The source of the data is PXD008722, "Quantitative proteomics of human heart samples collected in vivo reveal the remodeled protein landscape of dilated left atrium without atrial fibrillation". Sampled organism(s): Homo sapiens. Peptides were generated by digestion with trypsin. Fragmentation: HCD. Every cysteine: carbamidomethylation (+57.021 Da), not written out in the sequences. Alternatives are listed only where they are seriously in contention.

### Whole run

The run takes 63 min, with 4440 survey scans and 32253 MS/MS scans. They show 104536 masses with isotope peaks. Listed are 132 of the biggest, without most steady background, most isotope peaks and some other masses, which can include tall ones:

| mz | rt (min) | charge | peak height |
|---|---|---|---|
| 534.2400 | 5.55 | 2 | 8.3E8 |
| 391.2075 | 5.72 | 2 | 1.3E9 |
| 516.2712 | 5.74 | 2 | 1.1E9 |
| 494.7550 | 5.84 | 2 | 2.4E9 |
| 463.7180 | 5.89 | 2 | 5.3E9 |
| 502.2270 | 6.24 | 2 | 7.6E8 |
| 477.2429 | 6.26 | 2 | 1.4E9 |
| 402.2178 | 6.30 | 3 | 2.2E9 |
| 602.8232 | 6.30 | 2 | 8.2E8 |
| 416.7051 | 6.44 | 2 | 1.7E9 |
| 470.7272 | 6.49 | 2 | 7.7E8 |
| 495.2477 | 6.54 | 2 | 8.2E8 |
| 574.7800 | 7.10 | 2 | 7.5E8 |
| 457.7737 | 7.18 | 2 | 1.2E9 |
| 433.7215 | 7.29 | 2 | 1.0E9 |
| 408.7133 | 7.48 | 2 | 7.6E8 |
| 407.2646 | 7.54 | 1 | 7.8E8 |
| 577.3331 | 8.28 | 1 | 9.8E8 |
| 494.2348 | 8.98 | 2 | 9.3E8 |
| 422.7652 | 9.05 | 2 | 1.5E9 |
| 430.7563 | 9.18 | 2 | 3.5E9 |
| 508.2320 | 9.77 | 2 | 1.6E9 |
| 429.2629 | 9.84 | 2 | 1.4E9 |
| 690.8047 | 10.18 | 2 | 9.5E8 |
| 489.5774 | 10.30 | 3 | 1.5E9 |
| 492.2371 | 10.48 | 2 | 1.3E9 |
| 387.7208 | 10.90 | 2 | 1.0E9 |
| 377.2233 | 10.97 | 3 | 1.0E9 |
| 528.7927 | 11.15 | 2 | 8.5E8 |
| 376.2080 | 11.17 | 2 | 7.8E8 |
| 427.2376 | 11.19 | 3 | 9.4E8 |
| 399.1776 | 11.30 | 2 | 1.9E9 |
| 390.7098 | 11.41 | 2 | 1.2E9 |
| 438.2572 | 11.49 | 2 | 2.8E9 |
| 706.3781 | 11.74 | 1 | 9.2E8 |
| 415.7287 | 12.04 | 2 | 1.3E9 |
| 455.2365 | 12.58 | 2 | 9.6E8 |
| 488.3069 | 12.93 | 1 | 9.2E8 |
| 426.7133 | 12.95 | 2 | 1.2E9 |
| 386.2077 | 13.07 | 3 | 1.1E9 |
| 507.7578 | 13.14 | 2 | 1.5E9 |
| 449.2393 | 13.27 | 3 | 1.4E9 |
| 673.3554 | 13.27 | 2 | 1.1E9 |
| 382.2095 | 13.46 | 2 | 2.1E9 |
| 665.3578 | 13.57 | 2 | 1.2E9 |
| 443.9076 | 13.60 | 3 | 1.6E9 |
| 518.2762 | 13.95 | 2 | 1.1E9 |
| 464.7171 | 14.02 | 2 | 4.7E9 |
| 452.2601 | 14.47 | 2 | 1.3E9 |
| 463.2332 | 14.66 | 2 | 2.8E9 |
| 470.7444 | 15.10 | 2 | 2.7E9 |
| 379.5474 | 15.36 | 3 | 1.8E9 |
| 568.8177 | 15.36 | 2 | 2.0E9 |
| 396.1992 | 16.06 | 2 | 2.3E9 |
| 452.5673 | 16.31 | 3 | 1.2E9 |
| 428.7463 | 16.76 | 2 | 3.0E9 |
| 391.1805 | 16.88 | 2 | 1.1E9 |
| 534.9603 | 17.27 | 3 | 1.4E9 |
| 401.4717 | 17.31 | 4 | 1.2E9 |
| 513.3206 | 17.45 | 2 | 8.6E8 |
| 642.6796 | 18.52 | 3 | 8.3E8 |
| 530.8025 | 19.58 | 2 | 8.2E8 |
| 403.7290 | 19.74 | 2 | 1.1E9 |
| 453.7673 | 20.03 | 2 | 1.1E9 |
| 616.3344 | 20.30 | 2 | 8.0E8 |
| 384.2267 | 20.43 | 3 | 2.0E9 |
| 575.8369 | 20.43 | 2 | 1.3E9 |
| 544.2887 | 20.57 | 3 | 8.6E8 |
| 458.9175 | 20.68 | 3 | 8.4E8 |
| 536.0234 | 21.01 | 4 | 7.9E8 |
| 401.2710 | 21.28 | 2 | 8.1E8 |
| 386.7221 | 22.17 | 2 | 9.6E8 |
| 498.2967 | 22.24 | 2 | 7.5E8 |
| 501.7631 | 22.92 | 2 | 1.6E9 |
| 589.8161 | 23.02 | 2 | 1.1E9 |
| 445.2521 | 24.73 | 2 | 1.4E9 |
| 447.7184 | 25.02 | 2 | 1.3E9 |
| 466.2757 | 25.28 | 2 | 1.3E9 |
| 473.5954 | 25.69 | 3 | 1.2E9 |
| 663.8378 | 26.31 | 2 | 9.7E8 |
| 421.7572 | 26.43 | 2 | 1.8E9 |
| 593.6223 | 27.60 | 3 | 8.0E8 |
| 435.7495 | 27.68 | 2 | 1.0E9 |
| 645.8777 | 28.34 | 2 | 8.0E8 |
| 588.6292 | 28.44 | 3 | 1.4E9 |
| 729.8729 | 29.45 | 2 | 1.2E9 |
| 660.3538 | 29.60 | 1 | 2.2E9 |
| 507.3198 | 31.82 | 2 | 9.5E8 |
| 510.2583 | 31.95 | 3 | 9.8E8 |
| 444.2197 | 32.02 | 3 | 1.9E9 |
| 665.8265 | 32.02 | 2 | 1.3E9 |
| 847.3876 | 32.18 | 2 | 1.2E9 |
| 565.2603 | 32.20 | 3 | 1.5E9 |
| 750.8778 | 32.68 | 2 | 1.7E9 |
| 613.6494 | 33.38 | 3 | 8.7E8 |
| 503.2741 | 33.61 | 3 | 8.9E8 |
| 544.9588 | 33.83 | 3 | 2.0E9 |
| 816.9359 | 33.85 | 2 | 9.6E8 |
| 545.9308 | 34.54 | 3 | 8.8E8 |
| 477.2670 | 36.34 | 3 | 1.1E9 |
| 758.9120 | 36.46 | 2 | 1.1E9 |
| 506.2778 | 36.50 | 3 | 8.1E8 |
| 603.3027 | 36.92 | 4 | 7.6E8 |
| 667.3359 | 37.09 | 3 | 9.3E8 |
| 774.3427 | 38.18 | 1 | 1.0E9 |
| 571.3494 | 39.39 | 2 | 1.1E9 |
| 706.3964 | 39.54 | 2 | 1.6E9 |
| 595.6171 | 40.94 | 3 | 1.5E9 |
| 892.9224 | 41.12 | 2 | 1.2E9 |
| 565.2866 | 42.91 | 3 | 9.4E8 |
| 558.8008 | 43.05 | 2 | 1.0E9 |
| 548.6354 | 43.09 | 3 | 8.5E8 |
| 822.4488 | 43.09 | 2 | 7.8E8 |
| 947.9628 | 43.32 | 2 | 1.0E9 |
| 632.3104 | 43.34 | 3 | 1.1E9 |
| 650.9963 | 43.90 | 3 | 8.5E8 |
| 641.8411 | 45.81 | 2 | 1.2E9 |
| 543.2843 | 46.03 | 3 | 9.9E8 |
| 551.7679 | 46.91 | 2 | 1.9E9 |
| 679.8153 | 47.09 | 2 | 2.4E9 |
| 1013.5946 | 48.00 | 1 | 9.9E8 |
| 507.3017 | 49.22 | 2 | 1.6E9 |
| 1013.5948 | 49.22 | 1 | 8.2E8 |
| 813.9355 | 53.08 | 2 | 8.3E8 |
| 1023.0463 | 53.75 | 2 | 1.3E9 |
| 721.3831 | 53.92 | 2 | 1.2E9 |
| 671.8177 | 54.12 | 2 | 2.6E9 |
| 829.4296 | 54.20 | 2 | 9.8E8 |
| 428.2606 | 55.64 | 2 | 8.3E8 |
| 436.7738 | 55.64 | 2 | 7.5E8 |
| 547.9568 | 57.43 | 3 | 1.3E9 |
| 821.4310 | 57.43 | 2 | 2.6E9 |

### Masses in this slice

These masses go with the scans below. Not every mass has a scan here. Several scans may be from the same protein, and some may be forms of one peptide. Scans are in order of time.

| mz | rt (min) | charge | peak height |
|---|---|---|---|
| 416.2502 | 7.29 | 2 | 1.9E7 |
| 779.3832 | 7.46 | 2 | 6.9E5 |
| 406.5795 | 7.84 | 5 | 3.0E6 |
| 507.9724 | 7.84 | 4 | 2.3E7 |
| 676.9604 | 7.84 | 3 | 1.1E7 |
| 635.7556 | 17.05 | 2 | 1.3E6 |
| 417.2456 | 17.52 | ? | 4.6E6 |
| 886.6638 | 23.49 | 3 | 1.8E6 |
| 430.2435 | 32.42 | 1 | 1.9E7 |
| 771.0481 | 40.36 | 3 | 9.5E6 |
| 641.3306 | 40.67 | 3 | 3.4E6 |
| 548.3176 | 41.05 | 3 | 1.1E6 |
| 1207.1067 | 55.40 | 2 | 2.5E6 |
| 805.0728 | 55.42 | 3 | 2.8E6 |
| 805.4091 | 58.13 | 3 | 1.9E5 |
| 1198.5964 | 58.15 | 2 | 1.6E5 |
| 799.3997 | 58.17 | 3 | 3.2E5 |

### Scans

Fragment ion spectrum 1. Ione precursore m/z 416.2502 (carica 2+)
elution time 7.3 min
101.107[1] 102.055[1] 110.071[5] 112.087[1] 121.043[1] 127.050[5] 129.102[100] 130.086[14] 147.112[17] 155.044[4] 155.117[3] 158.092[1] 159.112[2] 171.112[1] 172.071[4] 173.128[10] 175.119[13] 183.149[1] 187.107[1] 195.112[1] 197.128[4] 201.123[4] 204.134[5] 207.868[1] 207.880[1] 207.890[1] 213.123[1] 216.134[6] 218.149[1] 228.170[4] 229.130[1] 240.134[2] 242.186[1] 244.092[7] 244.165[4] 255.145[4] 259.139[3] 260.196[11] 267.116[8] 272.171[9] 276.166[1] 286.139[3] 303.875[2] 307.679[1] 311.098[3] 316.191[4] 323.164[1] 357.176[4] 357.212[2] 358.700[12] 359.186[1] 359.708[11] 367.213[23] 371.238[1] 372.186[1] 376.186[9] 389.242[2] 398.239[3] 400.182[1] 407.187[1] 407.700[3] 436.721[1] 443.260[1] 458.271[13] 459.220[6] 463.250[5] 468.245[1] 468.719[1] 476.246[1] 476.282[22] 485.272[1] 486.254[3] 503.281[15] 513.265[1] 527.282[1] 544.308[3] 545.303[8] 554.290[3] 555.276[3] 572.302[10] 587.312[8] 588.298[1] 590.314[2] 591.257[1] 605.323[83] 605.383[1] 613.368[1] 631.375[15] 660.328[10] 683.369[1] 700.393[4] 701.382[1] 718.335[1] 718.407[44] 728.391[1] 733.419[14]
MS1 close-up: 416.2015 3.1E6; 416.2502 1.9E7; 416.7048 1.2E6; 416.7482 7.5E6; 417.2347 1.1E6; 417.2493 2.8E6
What each peak is:
| m/z | ion |
|---|---|
| 147.112 | y1 |
| 260.196 | y2 |
| 389.242 | y3 |
| 503.281 | y4 |
| 631.375 | y5 |
| 316.191 | y5++ |
| 718.407 | y6 |
| 359.708 | y6++ |
| 201.123 | b2 |
| 443.260 | b4 |
| 572.302 | b5 |
| 129.102 | y1-H2O |
| 130.086 | y1-NH3 |
| 242.186 | y2-H2O |
| 485.272 | y4-H2O |
| 486.254 | y4-NH3 |
| 613.368 | y5-H2O |
| 307.679 | y5-NH3++ |
| 700.393 | y6-H2O |
| 701.382 | y6-NH3 |
| 554.290 | b5-H2O |
| 555.276 | b5-NH3 |
| 173.128 | a2 |
| 544.308 | a5 |
| 357.176 | int(NEL) |
| 372.186 | int(KNE) |
| 459.220 | int(SKNE) |
| 101.107 | immonium K |
| 102.055 | immonium E |
Candidate: LSKNELK
Confidence in the match: 0.99
Source protein: Lysine--tRNA ligase (KARS1, Q15046)

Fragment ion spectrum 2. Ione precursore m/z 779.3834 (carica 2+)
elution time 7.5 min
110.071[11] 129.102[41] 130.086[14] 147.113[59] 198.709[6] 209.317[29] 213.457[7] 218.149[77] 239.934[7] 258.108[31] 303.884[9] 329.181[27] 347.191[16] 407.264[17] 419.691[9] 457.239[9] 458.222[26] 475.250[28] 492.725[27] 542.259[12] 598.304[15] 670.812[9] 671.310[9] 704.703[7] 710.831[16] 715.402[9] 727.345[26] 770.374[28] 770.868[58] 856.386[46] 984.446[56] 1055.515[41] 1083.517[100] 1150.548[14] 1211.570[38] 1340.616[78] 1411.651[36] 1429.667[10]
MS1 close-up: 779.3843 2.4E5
What each peak is:
| m/z | ion |
|---|---|
| 147.113 | y1 |
| 218.149 | y2 |
| 347.191 | y3 |
| 475.250 | y4 |
| 598.304 | b5 |
| 727.345 | b6 |
| 856.386 | b7 |
| 984.446 | b8 |
| 492.725 | b8++ |
| 1083.517 | b9 |
| 542.259 | b9++ |
| 1211.570 | b10 |
| 1340.616 | b11 |
| 670.812 | b11++ |
| 1411.651 | b12 |
| 129.102 | y1-H2O |
| 130.086 | y1-NH3 |
| 329.181 | y3-H2O |
| 457.239 | y4-H2O |
| 458.222 | y4-NH3 |
| 419.691 | b7-H2O++ |
| 1055.515 | a9 |
| 770.374 | precursor-H2O++ |
| 770.868 | precursor-NH3++ |
| 258.108 | int(QE) |
| 671.310 | b11++ M+1 |
Candidate: RQQGQEEQVQEAK
Confidence in the match: 0.99
Source protein: Ankyrin-1 (ANK1, P16157)

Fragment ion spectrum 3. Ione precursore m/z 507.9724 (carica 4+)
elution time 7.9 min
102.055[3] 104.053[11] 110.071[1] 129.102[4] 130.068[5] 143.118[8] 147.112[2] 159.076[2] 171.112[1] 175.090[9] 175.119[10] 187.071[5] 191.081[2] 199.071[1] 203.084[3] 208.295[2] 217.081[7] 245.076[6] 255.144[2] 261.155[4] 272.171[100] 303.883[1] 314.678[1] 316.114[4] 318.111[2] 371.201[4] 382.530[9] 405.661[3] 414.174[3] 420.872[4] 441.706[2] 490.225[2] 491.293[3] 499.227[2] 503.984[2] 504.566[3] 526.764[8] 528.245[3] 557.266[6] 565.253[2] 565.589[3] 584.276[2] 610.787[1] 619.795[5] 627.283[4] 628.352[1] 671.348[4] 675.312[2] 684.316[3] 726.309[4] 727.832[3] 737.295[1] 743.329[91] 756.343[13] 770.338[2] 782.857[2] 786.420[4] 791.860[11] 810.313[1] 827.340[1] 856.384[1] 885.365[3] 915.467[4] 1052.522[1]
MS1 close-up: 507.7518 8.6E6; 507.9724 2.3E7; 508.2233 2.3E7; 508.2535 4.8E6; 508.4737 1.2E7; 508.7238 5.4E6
What each peak is:
| m/z | ion |
|---|---|
| 175.119 | y1 |
| 491.293 | y4 |
| 628.352 | y5 |
| 314.678 | y5++ |
| 786.420 | y7 |
| 915.467 | y8 |
| 1052.522 | y9 |
| 526.764 | y9++ |
| 584.276 | y10++ |
| 619.795 | y11++ |
| 684.316 | y12++ |
| 727.832 | y13++ |
| 756.343 | y14++ |
| 504.566 | y14+++ |
| 791.860 | y15++ |
| 528.245 | y15+++ |
| 856.384 | y16++ |
| 203.084 | b2 |
| 318.111 | b3 |
| 610.787 | y11-H2O++ |
| 675.312 | y12-H2O++ |
| 782.857 | y15-H2O++ |
| 175.090 | a2 |
| 316.114 | int(ADE) |
| 102.055 | immonium E |
| 104.053 | immonium M |
| 110.071 | immonium H |
Candidate: MADEAGSEADHEGTHSTKR
Confidence in the match: 0.99
Source protein: Fibrinogen alpha chain (FGA, P02671)

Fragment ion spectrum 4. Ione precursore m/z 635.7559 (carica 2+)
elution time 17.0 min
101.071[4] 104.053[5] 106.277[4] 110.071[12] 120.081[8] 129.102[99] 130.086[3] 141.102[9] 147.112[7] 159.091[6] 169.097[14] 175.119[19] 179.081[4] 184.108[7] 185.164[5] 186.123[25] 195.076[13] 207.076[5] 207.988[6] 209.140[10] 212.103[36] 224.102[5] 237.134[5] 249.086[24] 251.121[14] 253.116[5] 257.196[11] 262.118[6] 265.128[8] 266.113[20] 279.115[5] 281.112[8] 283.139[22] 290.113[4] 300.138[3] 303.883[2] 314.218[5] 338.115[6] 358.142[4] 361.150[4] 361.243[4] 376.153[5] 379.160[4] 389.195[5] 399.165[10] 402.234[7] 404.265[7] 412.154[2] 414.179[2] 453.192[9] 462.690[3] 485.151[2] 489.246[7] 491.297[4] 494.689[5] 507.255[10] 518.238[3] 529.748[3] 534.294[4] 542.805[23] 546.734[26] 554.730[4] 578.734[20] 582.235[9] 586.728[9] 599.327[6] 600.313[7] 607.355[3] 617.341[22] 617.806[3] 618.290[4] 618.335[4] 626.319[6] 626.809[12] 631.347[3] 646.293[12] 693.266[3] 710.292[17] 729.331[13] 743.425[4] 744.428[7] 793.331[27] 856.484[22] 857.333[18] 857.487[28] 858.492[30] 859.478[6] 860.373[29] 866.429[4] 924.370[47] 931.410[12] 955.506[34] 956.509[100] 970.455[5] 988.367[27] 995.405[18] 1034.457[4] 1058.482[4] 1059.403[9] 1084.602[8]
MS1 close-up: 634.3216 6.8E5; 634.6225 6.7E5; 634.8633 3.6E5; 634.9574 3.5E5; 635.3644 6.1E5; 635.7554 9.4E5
What each peak is:
| m/z | ion |
|---|---|
| 175.119 | y1 |
| 453.192 | y3 |
| 582.235 | y4 |
| 710.292 | y5 |
| 857.333 | y6 |
| 988.367 | y7 |
| 494.689 | y7++ |
| 1059.403 | y8 |
| 578.734 | y9++ |
| 212.103 | b2 |
| 283.139 | b3 |
| 414.179 | b4 |
| 389.195 | y3-CH4SO |
| 518.238 | y4-CH4SO |
| 646.293 | y5-CH4SO |
| 693.266 | y5-NH3 |
| 793.331 | y6-CH4SO |
| 924.370 | y7-CH4SO |
| 462.690 | y7-CH4SO++ |
| 995.405 | y8-CH4SO |
| 546.734 | y9-CH4SO++ |
| 195.076 | b2-NH3 |
| 265.128 | b3-H2O |
| 266.113 | b3-NH3 |
| 184.108 | a2 |
| 300.138 | int(PAM) |
| 101.071 | immonium Q |
| 104.053 | immonium M |
Candidate: NPAMM(+15.99)QEMM(+15.99)R
Confidence in the match: 0.50
Alternative assignments: NPAMM(+15.99)QEM(+15.99)MR - 0.50
The fragments leave the site open.
Source protein: Ubiquilin-4 (UBQLN4, Q9NRR5) (or a close relative)
Another precursor seems to contribute: GKKPDIDITGPK/2 at m/z 634.86, with y1 147.112, b2 186.123, b3 314.218, y4 402.234, y7 743.425, y9 955.506

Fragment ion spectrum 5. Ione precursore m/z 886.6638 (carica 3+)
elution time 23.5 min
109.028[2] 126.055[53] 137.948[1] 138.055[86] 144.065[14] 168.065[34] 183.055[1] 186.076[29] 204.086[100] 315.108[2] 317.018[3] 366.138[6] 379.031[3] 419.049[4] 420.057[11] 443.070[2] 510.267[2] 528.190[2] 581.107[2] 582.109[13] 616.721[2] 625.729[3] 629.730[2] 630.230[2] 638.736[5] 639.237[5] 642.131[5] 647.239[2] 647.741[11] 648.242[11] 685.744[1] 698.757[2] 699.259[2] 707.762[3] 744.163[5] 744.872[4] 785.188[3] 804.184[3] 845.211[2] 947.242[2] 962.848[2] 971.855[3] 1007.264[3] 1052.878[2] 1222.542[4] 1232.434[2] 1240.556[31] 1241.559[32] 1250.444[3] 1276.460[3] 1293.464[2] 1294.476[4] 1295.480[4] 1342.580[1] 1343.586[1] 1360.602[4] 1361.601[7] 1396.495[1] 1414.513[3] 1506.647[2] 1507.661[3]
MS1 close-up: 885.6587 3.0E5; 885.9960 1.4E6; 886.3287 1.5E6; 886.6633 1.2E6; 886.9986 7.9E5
What each peak is: none
Candidate: no confident match

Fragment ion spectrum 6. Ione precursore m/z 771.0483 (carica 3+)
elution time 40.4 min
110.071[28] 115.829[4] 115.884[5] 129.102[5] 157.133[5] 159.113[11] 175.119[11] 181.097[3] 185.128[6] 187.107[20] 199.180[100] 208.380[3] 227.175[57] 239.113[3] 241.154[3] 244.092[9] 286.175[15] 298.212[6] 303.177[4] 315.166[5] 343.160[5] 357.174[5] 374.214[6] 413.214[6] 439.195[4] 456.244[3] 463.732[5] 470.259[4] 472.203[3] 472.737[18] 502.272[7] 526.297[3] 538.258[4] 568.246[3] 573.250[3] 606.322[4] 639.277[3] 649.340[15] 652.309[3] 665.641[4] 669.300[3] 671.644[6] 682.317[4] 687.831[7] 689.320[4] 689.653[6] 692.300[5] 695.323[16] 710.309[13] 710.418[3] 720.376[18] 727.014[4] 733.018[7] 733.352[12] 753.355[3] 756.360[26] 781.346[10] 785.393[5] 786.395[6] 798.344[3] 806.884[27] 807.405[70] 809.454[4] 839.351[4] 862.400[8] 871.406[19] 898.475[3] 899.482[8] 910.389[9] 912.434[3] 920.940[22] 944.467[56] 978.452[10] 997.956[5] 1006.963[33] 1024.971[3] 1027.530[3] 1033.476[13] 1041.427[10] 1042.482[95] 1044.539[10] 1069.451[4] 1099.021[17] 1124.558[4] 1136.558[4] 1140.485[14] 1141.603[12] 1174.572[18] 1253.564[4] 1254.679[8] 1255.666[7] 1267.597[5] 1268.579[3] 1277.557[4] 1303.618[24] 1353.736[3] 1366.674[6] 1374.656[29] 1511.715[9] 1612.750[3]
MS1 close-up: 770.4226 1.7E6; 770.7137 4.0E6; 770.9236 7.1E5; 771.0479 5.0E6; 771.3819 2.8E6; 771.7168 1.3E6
What each peak is: none
Candidate: no reliable match

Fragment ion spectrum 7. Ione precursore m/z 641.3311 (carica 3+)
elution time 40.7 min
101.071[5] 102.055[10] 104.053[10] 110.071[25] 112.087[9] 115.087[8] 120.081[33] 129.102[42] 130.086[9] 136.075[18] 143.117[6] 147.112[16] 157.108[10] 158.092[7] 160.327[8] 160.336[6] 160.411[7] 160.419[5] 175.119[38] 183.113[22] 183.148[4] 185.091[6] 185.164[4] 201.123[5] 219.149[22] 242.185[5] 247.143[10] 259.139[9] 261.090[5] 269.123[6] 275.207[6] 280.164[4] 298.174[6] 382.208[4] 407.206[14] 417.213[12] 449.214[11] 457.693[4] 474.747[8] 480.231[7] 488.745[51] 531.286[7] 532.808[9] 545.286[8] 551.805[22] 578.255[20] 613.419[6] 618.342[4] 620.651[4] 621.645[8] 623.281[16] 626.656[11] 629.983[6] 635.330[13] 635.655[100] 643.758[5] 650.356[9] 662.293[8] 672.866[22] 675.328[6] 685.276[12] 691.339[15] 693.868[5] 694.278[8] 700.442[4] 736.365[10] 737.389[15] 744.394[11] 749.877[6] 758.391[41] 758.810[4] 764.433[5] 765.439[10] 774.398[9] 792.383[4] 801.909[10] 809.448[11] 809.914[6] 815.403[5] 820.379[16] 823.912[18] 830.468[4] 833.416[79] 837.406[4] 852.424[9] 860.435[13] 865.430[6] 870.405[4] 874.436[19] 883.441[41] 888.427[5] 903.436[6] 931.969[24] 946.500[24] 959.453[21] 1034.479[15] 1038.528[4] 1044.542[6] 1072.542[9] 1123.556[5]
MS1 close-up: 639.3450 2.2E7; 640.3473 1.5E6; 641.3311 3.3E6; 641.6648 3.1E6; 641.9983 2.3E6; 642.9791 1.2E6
What each peak is:
| m/z | ion |
|---|---|
| 175.119 | y1 |
| 407.206 | y3 |
| 623.281 | y5 |
| 736.365 | y6 |
| 833.416 | y7 |
| 417.213 | y7++ |
| 946.500 | y8 |
| 551.805 | y9++ |
| 672.866 | y11++ |
| 737.389 | y12++ |
| 801.909 | y13++ |
| 883.441 | y14++ |
| 449.214 | b3 |
| 578.255 | b4 |
| 691.339 | b5 |
| 820.379 | b6 |
| 488.745 | b7++ |
| 545.286 | b8++ |
| 650.356 | b10++ |
| 693.868 | b11++ |
| 758.391 | b12++ |
| 823.912 | b13++ |
| 874.436 | b14++ |
| 157.108 | y1-H2O |
| 158.092 | y1-NH3 |
| 259.139 | y2-NH3 |
| 815.403 | y7-H2O |
| 959.453 | b7-NH3 |
| 480.231 | b7-NH3++ |
| 1072.542 | b8-NH3 |
| 749.877 | b12-NH3++ |
| 865.430 | b14-H2O++ |
| 792.383 | a6 |
| 635.330 | precursor-H2O+++ |
| 635.655 | precursor-NH3+++ |
| 183.113 | int(LS-H2O) |
| 201.123 | int(LS) |
| 261.090 | int(EM) |
| 280.164 | int(PLS-H2O) |
| 298.174 | int(PLS) |
| 102.055 | immonium E |
| 104.053 | immonium M |
| 112.087 | immonium R-NH3 |
| 136.075 | immonium Y |
Candidate: RYEELERIPLSEMTR
Confidence in the match: 0.99
Source protein: Selenoprotein M (SELENOM, Q8WWX9)

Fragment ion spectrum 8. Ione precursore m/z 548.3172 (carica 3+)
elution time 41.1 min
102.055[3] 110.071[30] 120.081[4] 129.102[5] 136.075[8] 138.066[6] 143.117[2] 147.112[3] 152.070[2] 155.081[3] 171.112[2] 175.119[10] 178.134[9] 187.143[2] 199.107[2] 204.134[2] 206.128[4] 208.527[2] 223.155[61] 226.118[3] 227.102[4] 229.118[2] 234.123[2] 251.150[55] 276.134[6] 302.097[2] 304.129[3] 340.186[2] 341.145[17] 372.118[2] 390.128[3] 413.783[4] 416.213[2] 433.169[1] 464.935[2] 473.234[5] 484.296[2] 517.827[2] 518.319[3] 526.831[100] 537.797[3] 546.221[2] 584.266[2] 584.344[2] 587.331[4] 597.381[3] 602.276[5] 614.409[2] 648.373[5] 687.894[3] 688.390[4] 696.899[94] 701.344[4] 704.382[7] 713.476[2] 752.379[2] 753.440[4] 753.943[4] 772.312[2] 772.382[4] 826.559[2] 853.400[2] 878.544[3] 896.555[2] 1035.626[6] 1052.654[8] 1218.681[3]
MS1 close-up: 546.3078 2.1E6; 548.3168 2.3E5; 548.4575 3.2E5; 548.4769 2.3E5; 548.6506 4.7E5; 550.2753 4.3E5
What each peak is:
| m/z | ion |
|---|---|
| 175.119 | y1 |
| 614.409 | y5 |
| 713.476 | y6 |
| 826.559 | y7 |
| 413.783 | y7++ |
| 1052.654 | y9 |
| 526.831 | y9++ |
| 584.344 | y10++ |
| 648.373 | y12++ |
| 696.899 | y13++ |
| 464.935 | y13+++ |
| 753.440 | y14++ |
| 251.150 | b2 |
| 484.296 | y4-NH3 |
| 597.381 | y5-NH3 |
| 1035.626 | y9-NH3 |
| 517.827 | y9-H2O++ |
| 518.319 | y9-NH3++ |
| 687.894 | y13-H2O++ |
| 688.390 | y13-NH3++ |
| 223.155 | a2 |
| 143.117 | int(LG-CO) |
| 155.081 | int(PG) |
| 171.112 | int(LG) |
| 199.107 | int(PE-CO) |
| 226.118 | int(PGA) |
| 227.102 | int(PE) |
| 340.186 | int(PEL) |
| 341.145 | int(PGAD) |
| 102.055 | immonium E |
| 110.071 | immonium H |
| 753.943 | y14++ M+1 |
Candidate: HLPGADPELVLLGRR
Confidence in the match: 0.99
Source protein: Selenoprotein M (SELENOM, Q8WWX9)

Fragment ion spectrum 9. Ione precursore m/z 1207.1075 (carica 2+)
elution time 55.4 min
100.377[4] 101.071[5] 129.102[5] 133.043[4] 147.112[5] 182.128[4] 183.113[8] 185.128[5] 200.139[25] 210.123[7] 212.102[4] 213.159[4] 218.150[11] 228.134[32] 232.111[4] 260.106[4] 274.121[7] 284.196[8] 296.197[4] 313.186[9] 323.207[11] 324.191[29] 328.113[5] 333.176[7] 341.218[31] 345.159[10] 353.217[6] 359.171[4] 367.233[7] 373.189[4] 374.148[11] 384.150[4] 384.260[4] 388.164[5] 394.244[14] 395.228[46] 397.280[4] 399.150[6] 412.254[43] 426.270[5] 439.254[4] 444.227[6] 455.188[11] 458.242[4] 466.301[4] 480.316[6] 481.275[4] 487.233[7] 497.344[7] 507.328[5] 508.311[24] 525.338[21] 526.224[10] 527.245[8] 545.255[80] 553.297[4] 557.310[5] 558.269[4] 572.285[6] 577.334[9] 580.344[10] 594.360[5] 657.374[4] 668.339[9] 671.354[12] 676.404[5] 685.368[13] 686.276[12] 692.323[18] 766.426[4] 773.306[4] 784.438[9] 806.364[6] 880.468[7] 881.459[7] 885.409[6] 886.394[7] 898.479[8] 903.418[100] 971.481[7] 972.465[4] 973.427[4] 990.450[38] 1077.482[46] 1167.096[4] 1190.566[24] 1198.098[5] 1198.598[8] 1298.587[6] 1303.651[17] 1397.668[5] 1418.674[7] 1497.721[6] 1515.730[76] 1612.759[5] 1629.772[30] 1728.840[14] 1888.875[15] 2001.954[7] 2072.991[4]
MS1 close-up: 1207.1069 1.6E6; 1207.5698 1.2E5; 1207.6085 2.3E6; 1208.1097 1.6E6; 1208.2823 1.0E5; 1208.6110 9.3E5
What each peak is:
| m/z | ion |
|---|---|
| 147.112 | y1 |
| 218.150 | y2 |
| 333.176 | y3 |
| 545.255 | y5 |
| 692.323 | y6 |
| 806.364 | y7 |
| 903.418 | y8 |
| 990.450 | y9 |
| 1077.482 | y10 |
| 1190.566 | y11 |
| 1303.651 | y12 |
| 1418.674 | y13 |
| 1515.730 | y14 |
| 1629.772 | y15 |
| 1728.840 | y16 |
| 1888.875 | y17 |
| 2001.954 | y18 |
| 2072.991 | y19 |
| 228.134 | b2 |
| 341.218 | b3 |
| 412.254 | b4 |
| 525.338 | b5 |
| 685.368 | b6 |
| 784.438 | b7 |
| 898.479 | b8 |
| 129.102 | y1-H2O |
| 527.245 | y5-H2O |
| 885.409 | y8-H2O |
| 886.394 | y8-NH3 |
| 973.427 | y9-NH3 |
| 1497.721 | y14-H2O |
| 1612.759 | y15-NH3 |
| 210.123 | b2-H2O |
| 323.207 | b3-H2O |
| 324.191 | b3-NH3 |
| 394.244 | b4-H2O |
| 395.228 | b4-NH3 |
| 507.328 | b5-H2O |
| 508.311 | b5-NH3 |
| 668.339 | b6-NH3 |
| 766.426 | b7-H2O |
| 880.468 | b8-H2O |
| 881.459 | b8-NH3 |
| 101.071 | a1 |
| 200.139 | a2 |
| 384.260 | a4 |
| 497.344 | a5 |
| 657.374 | a6 |
| 1198.098 | precursor-H2O++ |
| 1198.598 | precursor-NH3++ |
| 185.128 | int(LA) |
| 212.102 | int(NP) |
| 213.159 | int(VL) |
| 232.111 | int(CV-CO) |
| 260.106 | int(CV) |
| 274.121 | int(LC) |
| 284.196 | int(VLA) |
| 328.113 | int(PDD) |
| 345.159 | int(ALC) |
| 359.171 | int(PNF) |
| 373.189 | int(LCV) |
| 374.148 | int(CVN) |
| 397.280 | int(VLAL) |
| 399.150 | int(PDDA) |
| 439.254 | int(PDLL) |
| 444.227 | int(ALCV) |
| 458.242 | int(LALC) |
| 487.233 | int(LCVN) |
| 686.276 | int(PNFPDD) |
| 133.043 | immonium C(cam) |
Candidate: QVLALCVNPDLLSSPNFPDDAK
Confidence in the match: 0.99
Source protein: Alanine aminotransferase 1 (GPT, P24298)

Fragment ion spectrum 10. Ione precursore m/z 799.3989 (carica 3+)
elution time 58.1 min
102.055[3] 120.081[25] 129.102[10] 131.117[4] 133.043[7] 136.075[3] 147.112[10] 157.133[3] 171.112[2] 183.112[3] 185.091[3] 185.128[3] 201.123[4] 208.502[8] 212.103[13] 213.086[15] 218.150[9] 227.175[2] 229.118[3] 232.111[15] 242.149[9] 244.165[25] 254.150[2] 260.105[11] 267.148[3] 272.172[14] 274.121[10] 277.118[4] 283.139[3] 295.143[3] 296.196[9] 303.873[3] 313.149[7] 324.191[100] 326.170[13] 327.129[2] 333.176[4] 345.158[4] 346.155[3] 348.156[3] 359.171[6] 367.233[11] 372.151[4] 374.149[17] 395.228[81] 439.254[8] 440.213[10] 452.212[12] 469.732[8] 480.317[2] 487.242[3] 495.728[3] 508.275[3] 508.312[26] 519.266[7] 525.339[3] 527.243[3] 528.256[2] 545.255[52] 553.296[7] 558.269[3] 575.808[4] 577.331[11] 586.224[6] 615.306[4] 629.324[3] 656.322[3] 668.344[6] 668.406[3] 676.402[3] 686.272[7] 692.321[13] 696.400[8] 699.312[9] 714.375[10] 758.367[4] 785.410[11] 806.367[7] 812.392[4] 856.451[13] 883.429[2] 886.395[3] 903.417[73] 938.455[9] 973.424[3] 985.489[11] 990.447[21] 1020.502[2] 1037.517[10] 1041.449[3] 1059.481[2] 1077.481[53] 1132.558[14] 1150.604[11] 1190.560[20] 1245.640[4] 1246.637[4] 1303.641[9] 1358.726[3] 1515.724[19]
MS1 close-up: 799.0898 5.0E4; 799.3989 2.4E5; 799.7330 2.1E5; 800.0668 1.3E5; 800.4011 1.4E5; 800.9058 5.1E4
Compared with scan 9, the neutral mass is about 17.03 Da lighter. Recurring here: that scan's y6, y7, y8, y9, y10, y11, y12 and y14. Shifted by that mass: scan 9's b3 to 324.191, b4 to 395.228, b5 to 508.312, b6 to 668.344.
What each peak is:
| m/z | ion |
|---|---|
| 147.112 | y1 |
| 218.150 | y2 |
| 333.176 | y3 |
| 545.255 | y5 |
| 692.321 | y6 |
| 806.367 | y7 |
| 903.417 | y8 |
| 452.212 | y8++ |
| 990.447 | y9 |
| 495.728 | y9++ |
| 1077.481 | y10 |
| 1190.560 | y11 |
| 1303.641 | y12 |
| 1515.724 | y14 |
| 758.367 | y14++ |
| 324.191 | b3 |
| 395.228 | b4 |
| 508.312 | b5 |
| 668.344 | b6 |
| 129.102 | y1-H2O |
| 201.123 | y2-NH3 |
| 527.243 | y5-H2O |
| 886.395 | y8-NH3 |
| 973.424 | y9-NH3 |
| 183.112 | a2 |
| 296.196 | a3 |
| 367.233 | a4 |
| 480.317 | a5 |
| 157.133 | int(LA-CO) |
| 185.091 | int(SP) |
| 185.128 | int(LA) |
| 212.103 | int(NP) |
| 213.086 | int(PD) |
| 227.175 | int(LL) |
| 229.118 | int(DL) |
| 232.111 | int(CV-CO) |
| 260.105 | int(CV) |
| 274.121 | int(LC) |
| 326.170 | int(PDL) |
| 327.129 | int(NPD) |
| 345.158 | int(ALC) |
| 359.171 | int(PNF) |
| 374.149 | int(CVN) |
| 439.254 | int(PDLL) |
| 440.213 | int(NPDL) |
| 686.272 | int(PNFPDD) |
| 120.081 | immonium F |
| 133.043 | immonium C(cam) |
Candidate: (-17.03)-QVLALCVNPDLLSSPNFPDDAK
Confidence in the match: 0.99
Source protein: Alanine aminotransferase 1 (GPT, P24298)

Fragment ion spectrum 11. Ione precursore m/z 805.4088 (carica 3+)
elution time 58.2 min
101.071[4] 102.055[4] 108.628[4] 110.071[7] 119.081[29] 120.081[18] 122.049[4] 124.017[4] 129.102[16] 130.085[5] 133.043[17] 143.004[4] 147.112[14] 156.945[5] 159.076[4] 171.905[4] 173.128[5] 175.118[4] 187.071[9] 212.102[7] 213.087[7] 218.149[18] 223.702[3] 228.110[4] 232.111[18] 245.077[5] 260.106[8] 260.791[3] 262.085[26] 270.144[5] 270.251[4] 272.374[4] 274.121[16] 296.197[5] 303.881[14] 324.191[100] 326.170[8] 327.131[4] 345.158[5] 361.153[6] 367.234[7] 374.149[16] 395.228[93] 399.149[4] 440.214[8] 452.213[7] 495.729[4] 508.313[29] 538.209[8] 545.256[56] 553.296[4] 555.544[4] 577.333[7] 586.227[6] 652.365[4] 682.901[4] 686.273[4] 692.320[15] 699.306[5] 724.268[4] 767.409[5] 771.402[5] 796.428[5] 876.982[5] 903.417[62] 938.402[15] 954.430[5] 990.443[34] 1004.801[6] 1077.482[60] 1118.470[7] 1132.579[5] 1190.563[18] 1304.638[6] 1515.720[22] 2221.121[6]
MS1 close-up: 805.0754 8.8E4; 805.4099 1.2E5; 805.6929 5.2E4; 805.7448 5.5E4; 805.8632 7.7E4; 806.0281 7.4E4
What each peak is:
| m/z | ion |
|---|---|
| 147.112 | y1 |
| 218.149 | y2 |
| 545.256 | y5 |
| 692.320 | y6 |
| 903.417 | y8 |
| 452.213 | y8++ |
| 990.443 | y9 |
| 495.729 | y9++ |
| 1077.482 | y10 |
| 1190.563 | y11 |
| 1515.720 | y14 |
| 129.102 | y1-H2O |
| 130.085 | y1-NH3 |
| 324.191 | b3-NH3 |
| 395.228 | b4-NH3 |
| 508.313 | b5-NH3 |
| 767.409 | b7-NH3 |
| 101.071 | a1 |
| 159.076 | int(DA-CO) |
| 187.071 | int(DA) |
| 212.102 | int(NP) |
| 213.087 | int(PD) |
| 232.111 | int(CV-CO) |
| 260.106 | int(CV) |
| 274.121 | int(LC) |
| 326.170 | int(PDL) |
| 327.131 | int(NPD) |
| 345.158 | int(ALC) |
| 374.149 | int(CVN) |
| 399.149 | int(PDDA) |
| 440.214 | int(NPDL) |
| 686.273 | int(PNFPDD) |
| 120.081 | immonium F |
| 133.043 | immonium C(cam) |
Candidate: QVLALCVNPDLLSSPNFPDDAK with an M+1 precursor
Confidence in the match: 0.80
Alternative assignments: Q(+0.98)VLALCVNPDLLSSPNFPDDAK - 0.05
The extra dalton could be deamidation or an isotope peak.
Source protein: Alanine aminotransferase 1 (GPT, P24298)

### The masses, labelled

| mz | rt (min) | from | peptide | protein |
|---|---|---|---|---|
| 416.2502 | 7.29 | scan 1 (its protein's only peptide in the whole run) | LSKNELK | KARS1 (rests on one peptide) |
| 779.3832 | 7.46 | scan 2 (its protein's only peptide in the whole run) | RQQGQEEQVQEAK | ANK1 (rests on one peptide) |
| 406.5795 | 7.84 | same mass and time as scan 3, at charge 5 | MADEAGSEADHEGTHSTKR | FGA |
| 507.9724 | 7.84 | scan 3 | MADEAGSEADHEGTHSTKR | FGA |
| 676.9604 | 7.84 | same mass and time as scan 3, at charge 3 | MADEAGSEADHEGTHSTKR | FGA |
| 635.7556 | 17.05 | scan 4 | NPAMM(+15.99)QEMM(+15.99)R (site uncertain) | UBQLN4 (or a close relative) |
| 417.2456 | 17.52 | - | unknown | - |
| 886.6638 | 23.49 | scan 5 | unknown | - |
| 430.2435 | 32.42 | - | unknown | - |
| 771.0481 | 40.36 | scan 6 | unknown | - |
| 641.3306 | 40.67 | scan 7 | RYEELERIPLSEMTR | SELENOM |
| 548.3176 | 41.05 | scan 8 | HLPGADPELVLLGRR | SELENOM |
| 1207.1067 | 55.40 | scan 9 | QVLALCVNPDLLSSPNFPDDAK | GPT |
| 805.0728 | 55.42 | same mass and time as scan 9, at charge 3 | QVLALCVNPDLLSSPNFPDDAK | GPT |
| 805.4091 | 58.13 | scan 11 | QVLALCVNPDLLSSPNFPDDAK with an M+1 precursor (uncertain) | GPT |
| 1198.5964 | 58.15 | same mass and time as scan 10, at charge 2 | (-17.03)-QVLALCVNPDLLSSPNFPDDAK | GPT |
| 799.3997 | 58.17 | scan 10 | (-17.03)-QVLALCVNPDLLSSPNFPDDAK | GPT |

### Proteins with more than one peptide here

- Scans 7 and 8: 2 peptides of Selenoprotein M (SELENOM, Q8WWX9). These scans cover residues 74-102 of its 145 residues.